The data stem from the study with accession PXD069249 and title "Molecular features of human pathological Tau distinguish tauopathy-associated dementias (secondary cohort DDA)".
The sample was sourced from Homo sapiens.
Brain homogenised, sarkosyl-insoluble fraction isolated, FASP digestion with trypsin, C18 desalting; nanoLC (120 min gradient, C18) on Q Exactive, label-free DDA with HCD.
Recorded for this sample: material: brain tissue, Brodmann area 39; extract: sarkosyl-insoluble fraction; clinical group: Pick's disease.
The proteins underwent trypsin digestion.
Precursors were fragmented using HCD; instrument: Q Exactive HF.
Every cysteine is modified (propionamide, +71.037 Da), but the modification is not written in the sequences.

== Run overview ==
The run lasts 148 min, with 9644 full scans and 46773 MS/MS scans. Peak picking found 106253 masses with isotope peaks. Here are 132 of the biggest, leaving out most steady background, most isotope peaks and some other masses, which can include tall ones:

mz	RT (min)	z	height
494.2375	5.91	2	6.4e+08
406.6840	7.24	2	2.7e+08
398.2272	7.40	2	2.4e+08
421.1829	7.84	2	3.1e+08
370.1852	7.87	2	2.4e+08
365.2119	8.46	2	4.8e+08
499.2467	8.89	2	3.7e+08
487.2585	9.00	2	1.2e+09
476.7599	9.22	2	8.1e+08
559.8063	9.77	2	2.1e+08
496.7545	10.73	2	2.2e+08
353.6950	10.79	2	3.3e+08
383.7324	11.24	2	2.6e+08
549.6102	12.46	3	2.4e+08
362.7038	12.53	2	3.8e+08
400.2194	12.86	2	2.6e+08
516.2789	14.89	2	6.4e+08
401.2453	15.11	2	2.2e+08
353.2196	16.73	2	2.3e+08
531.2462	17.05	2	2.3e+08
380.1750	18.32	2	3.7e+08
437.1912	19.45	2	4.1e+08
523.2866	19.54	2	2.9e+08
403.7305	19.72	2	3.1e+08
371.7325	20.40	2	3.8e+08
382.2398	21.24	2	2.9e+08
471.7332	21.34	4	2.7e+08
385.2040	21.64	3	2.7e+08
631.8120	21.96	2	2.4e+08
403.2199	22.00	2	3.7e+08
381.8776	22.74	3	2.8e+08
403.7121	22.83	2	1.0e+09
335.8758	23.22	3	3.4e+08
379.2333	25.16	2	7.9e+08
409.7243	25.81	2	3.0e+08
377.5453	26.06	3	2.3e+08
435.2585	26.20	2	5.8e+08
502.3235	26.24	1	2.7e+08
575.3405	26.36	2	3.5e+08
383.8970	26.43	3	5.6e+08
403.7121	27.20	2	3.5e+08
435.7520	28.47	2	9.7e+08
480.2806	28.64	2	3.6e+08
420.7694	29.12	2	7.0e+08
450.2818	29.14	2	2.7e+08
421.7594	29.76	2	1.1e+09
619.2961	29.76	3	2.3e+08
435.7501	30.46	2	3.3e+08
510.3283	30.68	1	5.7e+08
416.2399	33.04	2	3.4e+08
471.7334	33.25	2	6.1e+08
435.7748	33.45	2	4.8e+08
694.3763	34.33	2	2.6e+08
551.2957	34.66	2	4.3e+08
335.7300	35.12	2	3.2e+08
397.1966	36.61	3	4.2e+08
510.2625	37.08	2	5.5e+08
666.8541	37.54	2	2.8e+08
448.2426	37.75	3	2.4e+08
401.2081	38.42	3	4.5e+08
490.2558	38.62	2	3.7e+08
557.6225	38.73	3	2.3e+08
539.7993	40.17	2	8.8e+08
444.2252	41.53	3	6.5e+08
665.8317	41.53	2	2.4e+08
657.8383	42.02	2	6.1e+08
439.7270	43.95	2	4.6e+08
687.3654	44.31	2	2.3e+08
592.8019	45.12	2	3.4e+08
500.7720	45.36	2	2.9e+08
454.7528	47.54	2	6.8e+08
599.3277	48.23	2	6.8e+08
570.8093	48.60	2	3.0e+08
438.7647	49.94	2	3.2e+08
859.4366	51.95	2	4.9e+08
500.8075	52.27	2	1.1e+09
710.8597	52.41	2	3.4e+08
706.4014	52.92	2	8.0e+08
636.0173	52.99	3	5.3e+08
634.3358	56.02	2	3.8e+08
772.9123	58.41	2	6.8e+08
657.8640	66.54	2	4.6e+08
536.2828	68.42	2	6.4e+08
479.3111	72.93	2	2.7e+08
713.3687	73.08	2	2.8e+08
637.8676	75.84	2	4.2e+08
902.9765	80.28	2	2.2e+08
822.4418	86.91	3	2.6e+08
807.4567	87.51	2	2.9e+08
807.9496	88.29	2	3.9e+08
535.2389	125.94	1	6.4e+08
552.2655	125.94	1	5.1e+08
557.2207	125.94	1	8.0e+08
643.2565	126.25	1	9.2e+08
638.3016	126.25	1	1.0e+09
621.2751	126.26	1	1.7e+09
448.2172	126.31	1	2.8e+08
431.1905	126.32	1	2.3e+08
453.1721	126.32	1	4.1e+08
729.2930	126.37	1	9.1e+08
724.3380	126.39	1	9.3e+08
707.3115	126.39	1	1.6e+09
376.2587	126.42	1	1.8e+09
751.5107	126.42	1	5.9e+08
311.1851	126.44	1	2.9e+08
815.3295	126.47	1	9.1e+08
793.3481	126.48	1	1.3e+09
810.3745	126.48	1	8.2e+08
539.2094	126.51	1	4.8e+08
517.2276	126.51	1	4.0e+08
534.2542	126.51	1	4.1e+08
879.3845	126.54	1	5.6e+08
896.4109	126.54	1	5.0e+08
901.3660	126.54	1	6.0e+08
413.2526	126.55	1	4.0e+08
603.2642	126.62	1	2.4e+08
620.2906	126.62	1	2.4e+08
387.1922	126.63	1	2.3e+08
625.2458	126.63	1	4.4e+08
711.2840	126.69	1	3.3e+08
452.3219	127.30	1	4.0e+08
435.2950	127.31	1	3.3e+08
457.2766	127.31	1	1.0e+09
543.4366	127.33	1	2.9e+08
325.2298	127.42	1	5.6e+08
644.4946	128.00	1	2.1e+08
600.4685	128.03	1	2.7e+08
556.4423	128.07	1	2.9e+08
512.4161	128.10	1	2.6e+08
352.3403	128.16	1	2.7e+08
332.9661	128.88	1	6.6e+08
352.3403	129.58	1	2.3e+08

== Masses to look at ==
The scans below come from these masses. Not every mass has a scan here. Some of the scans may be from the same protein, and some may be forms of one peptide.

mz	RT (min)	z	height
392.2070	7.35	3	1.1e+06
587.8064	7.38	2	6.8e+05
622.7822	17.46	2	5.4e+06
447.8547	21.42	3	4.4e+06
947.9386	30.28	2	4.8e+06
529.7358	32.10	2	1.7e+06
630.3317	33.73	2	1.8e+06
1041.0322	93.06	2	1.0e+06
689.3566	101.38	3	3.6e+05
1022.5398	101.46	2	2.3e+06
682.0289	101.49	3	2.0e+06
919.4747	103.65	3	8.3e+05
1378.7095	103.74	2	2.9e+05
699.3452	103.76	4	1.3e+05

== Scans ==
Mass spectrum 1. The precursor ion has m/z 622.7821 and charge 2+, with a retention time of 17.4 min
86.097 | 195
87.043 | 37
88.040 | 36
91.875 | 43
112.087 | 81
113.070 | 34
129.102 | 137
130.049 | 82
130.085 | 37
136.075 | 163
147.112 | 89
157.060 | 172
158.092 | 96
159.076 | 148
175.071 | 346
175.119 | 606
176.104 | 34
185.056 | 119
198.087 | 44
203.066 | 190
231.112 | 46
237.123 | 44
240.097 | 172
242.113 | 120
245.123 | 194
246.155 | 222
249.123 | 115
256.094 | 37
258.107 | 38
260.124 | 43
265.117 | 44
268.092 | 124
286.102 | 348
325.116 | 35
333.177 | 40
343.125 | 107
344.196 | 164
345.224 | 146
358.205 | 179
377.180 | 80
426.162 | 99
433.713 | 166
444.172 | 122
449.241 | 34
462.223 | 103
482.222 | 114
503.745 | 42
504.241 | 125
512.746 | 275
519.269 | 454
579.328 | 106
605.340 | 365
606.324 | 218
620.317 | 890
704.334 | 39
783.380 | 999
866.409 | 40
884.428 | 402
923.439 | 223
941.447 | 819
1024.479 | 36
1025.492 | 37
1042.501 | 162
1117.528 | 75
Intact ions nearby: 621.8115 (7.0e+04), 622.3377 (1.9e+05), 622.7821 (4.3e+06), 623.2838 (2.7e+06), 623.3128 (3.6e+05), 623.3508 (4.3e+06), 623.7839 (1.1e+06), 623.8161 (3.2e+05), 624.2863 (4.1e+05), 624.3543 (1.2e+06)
Peptide matches: {"DSTGTYTCVAR": 0.99}
Protein: Neuronal cell adhesion molecule (NRCAM, Q92823)
Explained peaks:
- 175.119: y1
- 246.155: y2
- 345.224: y3
- 519.269: y4
- 620.317: y5
- 783.380: y6
- 884.428: y7
- 941.447: y8
- 1042.501: y9
- 203.066: b2
- 158.092: y1-NH3
- 866.409: y7-H2O
- 433.713: y7-H2O 2+
- 923.439: y8-H2O
- 462.223: y8-H2O 2+
- 1024.479: y9-H2O
- 512.746: y9-H2O 2+
- 185.056: b2-H2O
- 286.102: b3-H2O
- 343.125: b4-H2O
- 444.172: b5-H2O
- 88.040: a1
- 175.071: a2
- 159.076: internal TG
- 237.123: internal TY-CO
- 242.113: internal TGT-H2O
- 260.124: internal TGT
- 265.117: internal TY
- 112.087: immonium R-NH3
- 136.075: immonium Y

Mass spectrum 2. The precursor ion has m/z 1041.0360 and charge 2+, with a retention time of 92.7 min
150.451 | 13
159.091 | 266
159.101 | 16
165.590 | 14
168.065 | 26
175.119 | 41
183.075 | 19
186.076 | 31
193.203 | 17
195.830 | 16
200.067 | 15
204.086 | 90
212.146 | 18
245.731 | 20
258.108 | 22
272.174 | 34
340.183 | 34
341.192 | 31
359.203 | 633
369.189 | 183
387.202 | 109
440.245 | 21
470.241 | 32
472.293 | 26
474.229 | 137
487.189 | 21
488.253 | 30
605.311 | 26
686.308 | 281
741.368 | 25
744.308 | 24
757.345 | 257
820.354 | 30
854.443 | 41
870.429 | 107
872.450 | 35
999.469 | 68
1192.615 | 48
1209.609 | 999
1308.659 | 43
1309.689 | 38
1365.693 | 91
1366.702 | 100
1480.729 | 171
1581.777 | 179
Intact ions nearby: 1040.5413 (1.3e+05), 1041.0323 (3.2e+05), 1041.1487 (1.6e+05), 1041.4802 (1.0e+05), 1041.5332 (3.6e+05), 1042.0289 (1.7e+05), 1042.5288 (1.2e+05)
Peptide matches: {"ISWLTN(+0.98)GVPIEIAPDDPSR": 0.98}
Protein: Neuronal cell adhesion molecule (NRCAM, Q92823)
Explained peaks:
- 175.119: y1
- 359.203: y3
- 474.229: y4
- 686.308: y6
- 757.345: y7
- 870.429: y8
- 999.469: y9
- 1209.609: y11
- 605.311: y11 2+
- 1365.693: y13
- 1480.729: y14
- 1581.777: y15
- 387.202: b3
- 872.450: b8
- 341.192: y3-H2O
- 369.189: b3-H2O
- 854.443: b8-H2O
- 340.183: internal PIE
- 159.091: immonium W
- 1366.702: y13 isotope

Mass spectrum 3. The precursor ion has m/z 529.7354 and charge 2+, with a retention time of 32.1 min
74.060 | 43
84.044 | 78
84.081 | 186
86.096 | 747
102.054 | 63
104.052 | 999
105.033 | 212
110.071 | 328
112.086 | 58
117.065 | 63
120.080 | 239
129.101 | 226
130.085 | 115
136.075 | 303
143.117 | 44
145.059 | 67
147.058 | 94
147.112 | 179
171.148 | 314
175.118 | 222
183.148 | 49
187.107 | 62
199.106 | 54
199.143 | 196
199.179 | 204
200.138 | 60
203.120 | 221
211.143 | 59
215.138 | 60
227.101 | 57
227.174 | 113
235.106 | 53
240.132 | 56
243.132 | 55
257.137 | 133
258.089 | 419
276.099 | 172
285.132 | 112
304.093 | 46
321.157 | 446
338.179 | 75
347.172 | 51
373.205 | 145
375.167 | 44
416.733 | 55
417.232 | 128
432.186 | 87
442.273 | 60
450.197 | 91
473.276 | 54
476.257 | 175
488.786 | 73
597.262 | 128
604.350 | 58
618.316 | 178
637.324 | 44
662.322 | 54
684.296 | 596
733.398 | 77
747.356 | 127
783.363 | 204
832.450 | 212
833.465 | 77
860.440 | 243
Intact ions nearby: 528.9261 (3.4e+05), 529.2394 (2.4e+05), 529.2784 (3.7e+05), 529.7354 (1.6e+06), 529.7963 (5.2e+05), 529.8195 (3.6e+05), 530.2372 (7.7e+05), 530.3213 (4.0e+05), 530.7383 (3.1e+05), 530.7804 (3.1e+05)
Peptide matches: {"GSMVSFECK": 0.99}
Protein: Neuronal cell adhesion molecule (NRCAM, Q92823)
Explained peaks:
- 147.112: y1
- 321.157: y2
- 450.197: y3
- 597.262: y4
- 684.296: y5
- 783.363: y6
- 145.059: b2
- 276.099: b3
- 375.167: b4
- 129.101: y1-H2O
- 130.085: y1-NH3
- 432.186: y3-H2O
- 258.089: b3-H2O
- 117.065: a2
- 347.172: a4
- 84.044: immonium E-H2O
- 84.081: immonium K-NH3
- 102.054: immonium E
- 104.052: immonium M
- 120.080: immonium F

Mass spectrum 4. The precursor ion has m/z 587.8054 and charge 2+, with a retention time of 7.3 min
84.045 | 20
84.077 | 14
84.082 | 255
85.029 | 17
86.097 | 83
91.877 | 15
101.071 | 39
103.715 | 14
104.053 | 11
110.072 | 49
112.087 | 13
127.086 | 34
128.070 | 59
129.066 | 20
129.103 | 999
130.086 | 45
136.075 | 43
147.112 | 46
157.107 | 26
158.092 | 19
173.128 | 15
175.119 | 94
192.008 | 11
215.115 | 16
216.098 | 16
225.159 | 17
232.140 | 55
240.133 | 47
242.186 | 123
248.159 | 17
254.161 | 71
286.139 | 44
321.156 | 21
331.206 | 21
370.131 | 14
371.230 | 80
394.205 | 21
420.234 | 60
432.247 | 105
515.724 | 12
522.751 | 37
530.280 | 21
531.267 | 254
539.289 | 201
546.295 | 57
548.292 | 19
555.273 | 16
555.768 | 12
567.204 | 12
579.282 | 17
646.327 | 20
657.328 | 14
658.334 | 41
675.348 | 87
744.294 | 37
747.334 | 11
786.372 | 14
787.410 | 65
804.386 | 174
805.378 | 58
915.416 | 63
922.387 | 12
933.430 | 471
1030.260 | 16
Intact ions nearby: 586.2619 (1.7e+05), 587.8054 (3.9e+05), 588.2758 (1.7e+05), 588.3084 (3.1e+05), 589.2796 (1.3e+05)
Peptide matches: {"LKEEENTVGR": 0.99}
Protein: Fructosamine-3-kinase (FN3K, Q9H479)
Explained peaks:
- 175.119: y1
- 232.140: y2
- 331.206: y3
- 546.295: y5
- 675.348: y6
- 804.386: y7
- 933.430: y8
- 531.267: y9 2+
- 242.186: b2
- 371.230: b3
- 157.107: y1-H2O
- 158.092: y1-NH3
- 215.115: y2-NH3
- 657.328: y6-H2O
- 786.372: y7-H2O
- 915.416: y8-H2O
- 522.751: y9-NH3 2+
- 225.159: b2-NH3
- 84.045: immonium E-H2O
- 84.082: immonium K-NH3
- 86.097: immonium L/I
- 112.087: immonium R-NH3

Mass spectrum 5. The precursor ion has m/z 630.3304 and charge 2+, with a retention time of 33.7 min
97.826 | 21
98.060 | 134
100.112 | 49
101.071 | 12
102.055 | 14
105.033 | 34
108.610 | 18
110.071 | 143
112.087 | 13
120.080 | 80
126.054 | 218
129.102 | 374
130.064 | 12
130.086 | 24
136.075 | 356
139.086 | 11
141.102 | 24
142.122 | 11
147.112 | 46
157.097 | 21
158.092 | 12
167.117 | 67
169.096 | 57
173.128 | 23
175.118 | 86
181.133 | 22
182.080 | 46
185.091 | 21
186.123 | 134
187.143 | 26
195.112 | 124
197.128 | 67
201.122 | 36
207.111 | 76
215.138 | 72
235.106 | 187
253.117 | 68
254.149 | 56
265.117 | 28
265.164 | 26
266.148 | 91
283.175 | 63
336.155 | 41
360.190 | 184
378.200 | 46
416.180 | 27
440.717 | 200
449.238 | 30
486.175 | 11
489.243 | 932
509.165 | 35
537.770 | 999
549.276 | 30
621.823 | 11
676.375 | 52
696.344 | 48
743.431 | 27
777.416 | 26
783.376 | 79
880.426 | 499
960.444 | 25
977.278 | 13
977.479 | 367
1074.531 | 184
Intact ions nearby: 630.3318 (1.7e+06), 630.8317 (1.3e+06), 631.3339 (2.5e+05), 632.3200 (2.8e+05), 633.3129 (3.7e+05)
Peptide matches: {"GKPPPSFSWTR": 0.99}
Protein: Neuronal cell adhesion molecule (NRCAM, Q92823)
Explained peaks:
- 175.118: y1
- 549.276: y4
- 696.344: y5
- 783.376: y6
- 880.426: y7
- 440.717: y7 2+
- 977.479: y8
- 489.243: y8 2+
- 1074.531: y9
- 537.770: y9 2+
- 186.123: b2
- 283.175: b3
- 158.092: y1-NH3
- 960.444: y8-NH3
- 169.096: b2-NH3
- 265.164: b3-H2O
- 266.148: b3-NH3
- 157.097: internal PS-CO
- 167.117: internal PP-CO
- 185.091: internal PS
- 195.112: internal PP
- 207.111: internal SF-CO
- 235.106: internal SF
- 112.087: immonium R-NH3
- 120.080: immonium F

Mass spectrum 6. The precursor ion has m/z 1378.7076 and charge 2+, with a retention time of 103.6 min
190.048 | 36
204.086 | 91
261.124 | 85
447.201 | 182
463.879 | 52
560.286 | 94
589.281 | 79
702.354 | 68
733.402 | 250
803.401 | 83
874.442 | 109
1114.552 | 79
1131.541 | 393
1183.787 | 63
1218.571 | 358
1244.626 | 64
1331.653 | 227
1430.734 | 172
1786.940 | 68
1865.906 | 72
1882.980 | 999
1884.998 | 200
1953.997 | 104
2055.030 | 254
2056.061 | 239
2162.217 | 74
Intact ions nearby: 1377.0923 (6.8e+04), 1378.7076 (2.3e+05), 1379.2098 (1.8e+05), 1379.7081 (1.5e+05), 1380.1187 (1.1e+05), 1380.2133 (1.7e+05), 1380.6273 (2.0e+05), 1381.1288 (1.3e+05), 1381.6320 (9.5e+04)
Peptide matches: {"AAPYWITAPQNLVLSPGEDGTLICR": 0.90}
Protein: Neuronal cell adhesion molecule (NRCAM, Q92823)
Explained peaks:
- 733.402: y6
- 1131.541: y10
- 1218.571: y11
- 1331.653: y12
- 1430.734: y13
- 1882.980: y17
- 1953.997: y18
- 2055.030: y19
- 589.281: b5
- 702.354: b6
- 803.401: b7
- 874.442: b8
- 1865.906: y17-NH3
- 261.124: internal PY
- 447.201: internal PYW
- 560.286: internal PYWI

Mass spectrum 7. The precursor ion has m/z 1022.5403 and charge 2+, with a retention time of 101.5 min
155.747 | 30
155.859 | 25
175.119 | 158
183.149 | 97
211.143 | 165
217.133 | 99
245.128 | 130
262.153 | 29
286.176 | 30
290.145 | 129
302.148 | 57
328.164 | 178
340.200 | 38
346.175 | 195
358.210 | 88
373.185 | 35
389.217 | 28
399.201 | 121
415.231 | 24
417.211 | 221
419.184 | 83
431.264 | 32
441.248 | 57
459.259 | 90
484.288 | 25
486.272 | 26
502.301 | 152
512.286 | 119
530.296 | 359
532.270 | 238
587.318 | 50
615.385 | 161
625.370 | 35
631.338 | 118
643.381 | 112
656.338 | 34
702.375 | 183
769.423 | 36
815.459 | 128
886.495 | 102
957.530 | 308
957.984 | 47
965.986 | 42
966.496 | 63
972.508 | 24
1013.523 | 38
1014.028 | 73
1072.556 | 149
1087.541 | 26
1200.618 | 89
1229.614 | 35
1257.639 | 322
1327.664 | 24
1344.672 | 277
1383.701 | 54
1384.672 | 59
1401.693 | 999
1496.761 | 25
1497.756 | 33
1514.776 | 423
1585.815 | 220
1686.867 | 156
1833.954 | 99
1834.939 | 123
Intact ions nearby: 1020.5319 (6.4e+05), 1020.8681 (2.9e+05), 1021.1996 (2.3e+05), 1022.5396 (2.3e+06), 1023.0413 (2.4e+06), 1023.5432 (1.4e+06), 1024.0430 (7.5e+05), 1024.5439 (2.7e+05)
Peptide matches: {"LPFTALGSGQDAALAVLEDR": 0.99}
Protein: Proteasome subunit beta type-10 (PSMB10, P40306)
Explained peaks:
- 175.119: y1
- 290.145: y2
- 419.184: y3
- 532.270: y4
- 631.338: y5
- 702.375: y6
- 815.459: y7
- 886.495: y8
- 957.530: y9
- 1072.556: y10
- 1200.618: y11
- 1257.639: y12
- 1344.672: y13
- 1401.693: y14
- 1514.776: y15
- 1585.815: y16
- 1686.867: y17
- 965.986: y19 2+
- 211.143: b2
- 358.210: b3
- 459.259: b4
- 530.296: b5
- 643.381: b6
- 972.508: b10
- 1087.541: b11
- 1229.614: b13
- 1384.672: y14-NH3
- 1496.761: y15-H2O
- 1497.756: y15-NH3
- 340.200: b3-H2O
- 441.248: b4-H2O
- 512.286: b5-H2O
- 625.370: b6-H2O
- 769.423: b8-H2O
- 183.149: a2
- 431.264: a4
- 502.301: a5
- 615.385: a6
- 1013.523: precursor-H2O 2+
- 1014.028: precursor-NH3 2+
- 217.133: internal PF-CO
- 245.128: internal PF
- 286.176: internal TAL
- 328.164: internal PFT-H2O
- 346.175: internal PFT
- 417.211: internal PFTA
- 587.318: internal PFTALG
- 966.496: y19 2+ isotope

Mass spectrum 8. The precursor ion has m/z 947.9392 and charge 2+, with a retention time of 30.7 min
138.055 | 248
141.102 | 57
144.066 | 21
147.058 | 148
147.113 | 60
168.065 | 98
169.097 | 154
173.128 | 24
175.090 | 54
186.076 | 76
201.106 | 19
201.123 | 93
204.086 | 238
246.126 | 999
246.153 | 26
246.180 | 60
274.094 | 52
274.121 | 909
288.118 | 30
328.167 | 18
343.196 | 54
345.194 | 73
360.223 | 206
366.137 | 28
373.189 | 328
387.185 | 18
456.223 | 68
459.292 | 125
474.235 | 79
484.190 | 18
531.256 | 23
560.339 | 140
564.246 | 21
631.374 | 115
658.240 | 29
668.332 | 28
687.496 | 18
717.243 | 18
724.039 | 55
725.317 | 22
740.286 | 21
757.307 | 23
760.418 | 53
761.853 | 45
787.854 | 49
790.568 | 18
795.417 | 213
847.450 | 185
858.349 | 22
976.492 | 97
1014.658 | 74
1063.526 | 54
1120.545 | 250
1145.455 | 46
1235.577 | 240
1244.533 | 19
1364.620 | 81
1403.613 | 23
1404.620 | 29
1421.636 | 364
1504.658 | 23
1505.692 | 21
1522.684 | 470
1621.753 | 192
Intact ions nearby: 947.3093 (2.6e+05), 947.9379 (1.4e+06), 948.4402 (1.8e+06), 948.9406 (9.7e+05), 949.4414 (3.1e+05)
Peptide matches: {"CVVTGEDGSESEATVNVK": 0.99}
Protein: Neural cell adhesion molecule 1 (NCAM1, P13591)
Explained peaks:
- 147.113: y1
- 246.180: y2
- 360.223: y3
- 459.292: y4
- 560.339: y5
- 631.374: y6
- 760.418: y7
- 847.450: y8
- 976.492: y9
- 1063.526: y10
- 1120.545: y11
- 1235.577: y12
- 1364.620: y13
- 1421.636: y14
- 1522.684: y15
- 761.853: y15 2+
- 1621.753: y16
- 274.121: b2
- 373.189: b3
- 474.235: b4
- 531.256: b5
- 343.196: y3-NH3
- 1403.613: y14-H2O
- 1404.620: y14-NH3
- 1504.658: y15-H2O
- 456.223: b4-H2O
- 147.058: a1
- 246.126: a2
- 345.194: a3
- 173.128: internal VT-CO
- 201.123: internal VT
- 288.118: internal TGE
- 387.185: internal VTGE

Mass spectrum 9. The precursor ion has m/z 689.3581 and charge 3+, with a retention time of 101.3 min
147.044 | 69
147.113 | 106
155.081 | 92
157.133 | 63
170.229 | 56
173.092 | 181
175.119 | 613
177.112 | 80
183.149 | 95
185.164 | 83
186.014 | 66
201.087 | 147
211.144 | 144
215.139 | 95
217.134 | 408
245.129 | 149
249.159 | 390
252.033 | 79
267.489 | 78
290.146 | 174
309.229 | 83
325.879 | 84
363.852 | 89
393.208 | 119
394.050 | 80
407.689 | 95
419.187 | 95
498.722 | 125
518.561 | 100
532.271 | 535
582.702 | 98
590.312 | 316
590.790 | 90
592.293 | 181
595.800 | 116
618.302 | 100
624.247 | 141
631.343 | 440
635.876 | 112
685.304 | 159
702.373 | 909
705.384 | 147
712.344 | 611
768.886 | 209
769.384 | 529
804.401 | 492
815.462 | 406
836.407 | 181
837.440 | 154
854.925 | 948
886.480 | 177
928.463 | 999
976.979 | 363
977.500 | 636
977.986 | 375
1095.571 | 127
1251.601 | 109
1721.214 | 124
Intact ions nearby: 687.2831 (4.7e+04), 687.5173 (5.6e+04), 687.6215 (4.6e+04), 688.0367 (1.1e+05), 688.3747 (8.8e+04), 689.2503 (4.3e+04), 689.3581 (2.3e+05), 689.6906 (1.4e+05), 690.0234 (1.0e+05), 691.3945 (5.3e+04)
Against scan 7, this peptide measures about 21.99 Da heavier. The peaks in common include that scan's b2, y1, y2, y3, y4, y5, y6 and y7. Shifted by that mass, divided by the ion's charge: that scan's b13 to 1251.601, y19 2+ to 976.979.
Peptide matches: {"LPFTALGSGQDAALAVLEDR with a sodium ion in place of a proton (+21.982 Da) (unlocalised)": 0.90}
Protein: Proteasome subunit beta type-10 (PSMB10, P40306)
Explained peaks:
- 175.119: y1
- 290.146: y2
- 419.187: y3
- 532.271: y4
- 631.343: y5
- 702.373: y6
- 815.462: y7
- 712.344: y14 2+
- 768.886: y15 2+
- 804.401: y16 2+
- 854.925: y17 2+
- 928.463: y18 2+
- 976.979: y19 2+
- 211.144: b2
- 1251.601: b13
- 183.149: a2
- 155.081: internal TA-H2O
- 173.092: internal TA
- 217.134: internal PF-CO
- 245.129: internal PF

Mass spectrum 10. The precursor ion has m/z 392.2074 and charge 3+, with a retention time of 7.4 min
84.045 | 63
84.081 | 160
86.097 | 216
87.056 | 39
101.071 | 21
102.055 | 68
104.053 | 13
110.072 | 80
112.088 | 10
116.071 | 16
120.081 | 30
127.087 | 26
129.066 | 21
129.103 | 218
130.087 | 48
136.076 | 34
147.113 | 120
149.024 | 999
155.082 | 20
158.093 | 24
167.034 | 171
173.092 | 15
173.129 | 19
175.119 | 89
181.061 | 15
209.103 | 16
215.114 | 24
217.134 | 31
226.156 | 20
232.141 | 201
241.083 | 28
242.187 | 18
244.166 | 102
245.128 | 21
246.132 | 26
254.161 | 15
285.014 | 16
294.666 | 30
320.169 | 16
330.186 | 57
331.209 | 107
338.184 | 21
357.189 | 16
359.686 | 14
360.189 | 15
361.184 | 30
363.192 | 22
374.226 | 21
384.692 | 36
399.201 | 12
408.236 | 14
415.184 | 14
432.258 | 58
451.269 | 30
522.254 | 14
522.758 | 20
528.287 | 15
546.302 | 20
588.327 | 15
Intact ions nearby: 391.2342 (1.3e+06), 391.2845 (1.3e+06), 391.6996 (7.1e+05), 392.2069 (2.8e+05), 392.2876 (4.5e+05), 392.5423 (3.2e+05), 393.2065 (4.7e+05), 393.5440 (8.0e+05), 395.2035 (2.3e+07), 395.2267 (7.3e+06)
Same neutral mass as scan 4, at another charge and at about the same time. Recurring here: that scan's b2, y1, y2, y3 and y5.
Peptide matches: {"LKEEENTVGR": 0.99}
Protein: Fructosamine-3-kinase (FN3K, Q9H479)
Explained peaks:
- 175.119: y1
- 232.141: y2
- 331.209: y3
- 432.258: y4
- 546.302: y5
- 242.187: b2
- 158.093: y1-NH3
- 215.114: y2-NH3
- 528.287: y5-H2O
- 522.758: y9-NH3 2+
- 84.045: immonium E-H2O
- 84.081: immonium K-NH3
- 86.097: immonium L/I
- 87.056: immonium N
- 102.055: immonium E
- 112.088: immonium R-NH3

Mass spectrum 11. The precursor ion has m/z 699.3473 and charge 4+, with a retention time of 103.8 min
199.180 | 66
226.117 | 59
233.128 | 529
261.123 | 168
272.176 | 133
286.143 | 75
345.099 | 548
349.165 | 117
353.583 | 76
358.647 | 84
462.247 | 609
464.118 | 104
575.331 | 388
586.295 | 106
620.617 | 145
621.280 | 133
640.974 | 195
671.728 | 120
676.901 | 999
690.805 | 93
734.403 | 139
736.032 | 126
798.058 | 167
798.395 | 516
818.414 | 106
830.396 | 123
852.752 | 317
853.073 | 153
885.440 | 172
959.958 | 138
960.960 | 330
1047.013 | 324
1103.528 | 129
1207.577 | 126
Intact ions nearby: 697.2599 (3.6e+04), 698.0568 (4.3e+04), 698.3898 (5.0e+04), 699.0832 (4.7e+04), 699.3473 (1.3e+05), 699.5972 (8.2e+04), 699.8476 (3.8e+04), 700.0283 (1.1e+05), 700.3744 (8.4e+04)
Peptide matches: {"AAPYWITAPQNLVLSPGEDGTLICR plus a calcium ion in place of two protons (+37.947 Da), site not determined": 0.40, "something unlisted": 0.60}
Protein: Neuronal cell adhesion molecule (NRCAM, Q92823), if the peptide is right
Explained peaks:
- 349.165: y2
- 462.247: y3
- 575.331: y4
- 960.960: y17 2+
- 1047.013: y19 2+
- 1103.528: y20 2+

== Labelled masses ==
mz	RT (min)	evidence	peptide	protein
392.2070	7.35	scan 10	LKEEENTVGR	FN3K
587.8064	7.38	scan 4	LKEEENTVGR	FN3K
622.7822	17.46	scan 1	DSTGTYTCVAR	NRCAM
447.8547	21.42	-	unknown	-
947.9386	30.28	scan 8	CVVTGEDGSESEATVNVK	NCAM1
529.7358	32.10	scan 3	GSMVSFECK	NRCAM
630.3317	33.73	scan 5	GKPPPSFSWTR	NRCAM
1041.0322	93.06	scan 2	ISWLTN(+0.98)GVPIEIAPDDPSR	NRCAM
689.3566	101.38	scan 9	LPFTALGSGQDAALAVLEDR plus a sodium ion in place of a proton (+21.982 Da), site not determined	PSMB10
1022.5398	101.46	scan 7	LPFTALGSGQDAALAVLEDR	PSMB10
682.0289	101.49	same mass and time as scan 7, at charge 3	LPFTALGSGQDAALAVLEDR	PSMB10
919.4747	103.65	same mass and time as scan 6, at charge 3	AAPYWITAPQNLVLSPGEDGTLICR	NRCAM
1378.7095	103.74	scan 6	AAPYWITAPQNLVLSPGEDGTLICR	NRCAM
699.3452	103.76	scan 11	AAPYWITAPQNLVLSPGEDGTLICR with a calcium ion in place of two protons (+37.947 Da); the site is not settled (only a guess)	NRCAM, if the peptide is right

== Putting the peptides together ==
- Scans 1, 2, 3, 5 and 6: 5 peptides of Neuronal cell adhesion molecule (NRCAM, Q92823). These scans cover residues 72-82, 359-383, 392-410, 518-528 and 560-568 of its 1304 residues. Scan 11 may belong here too.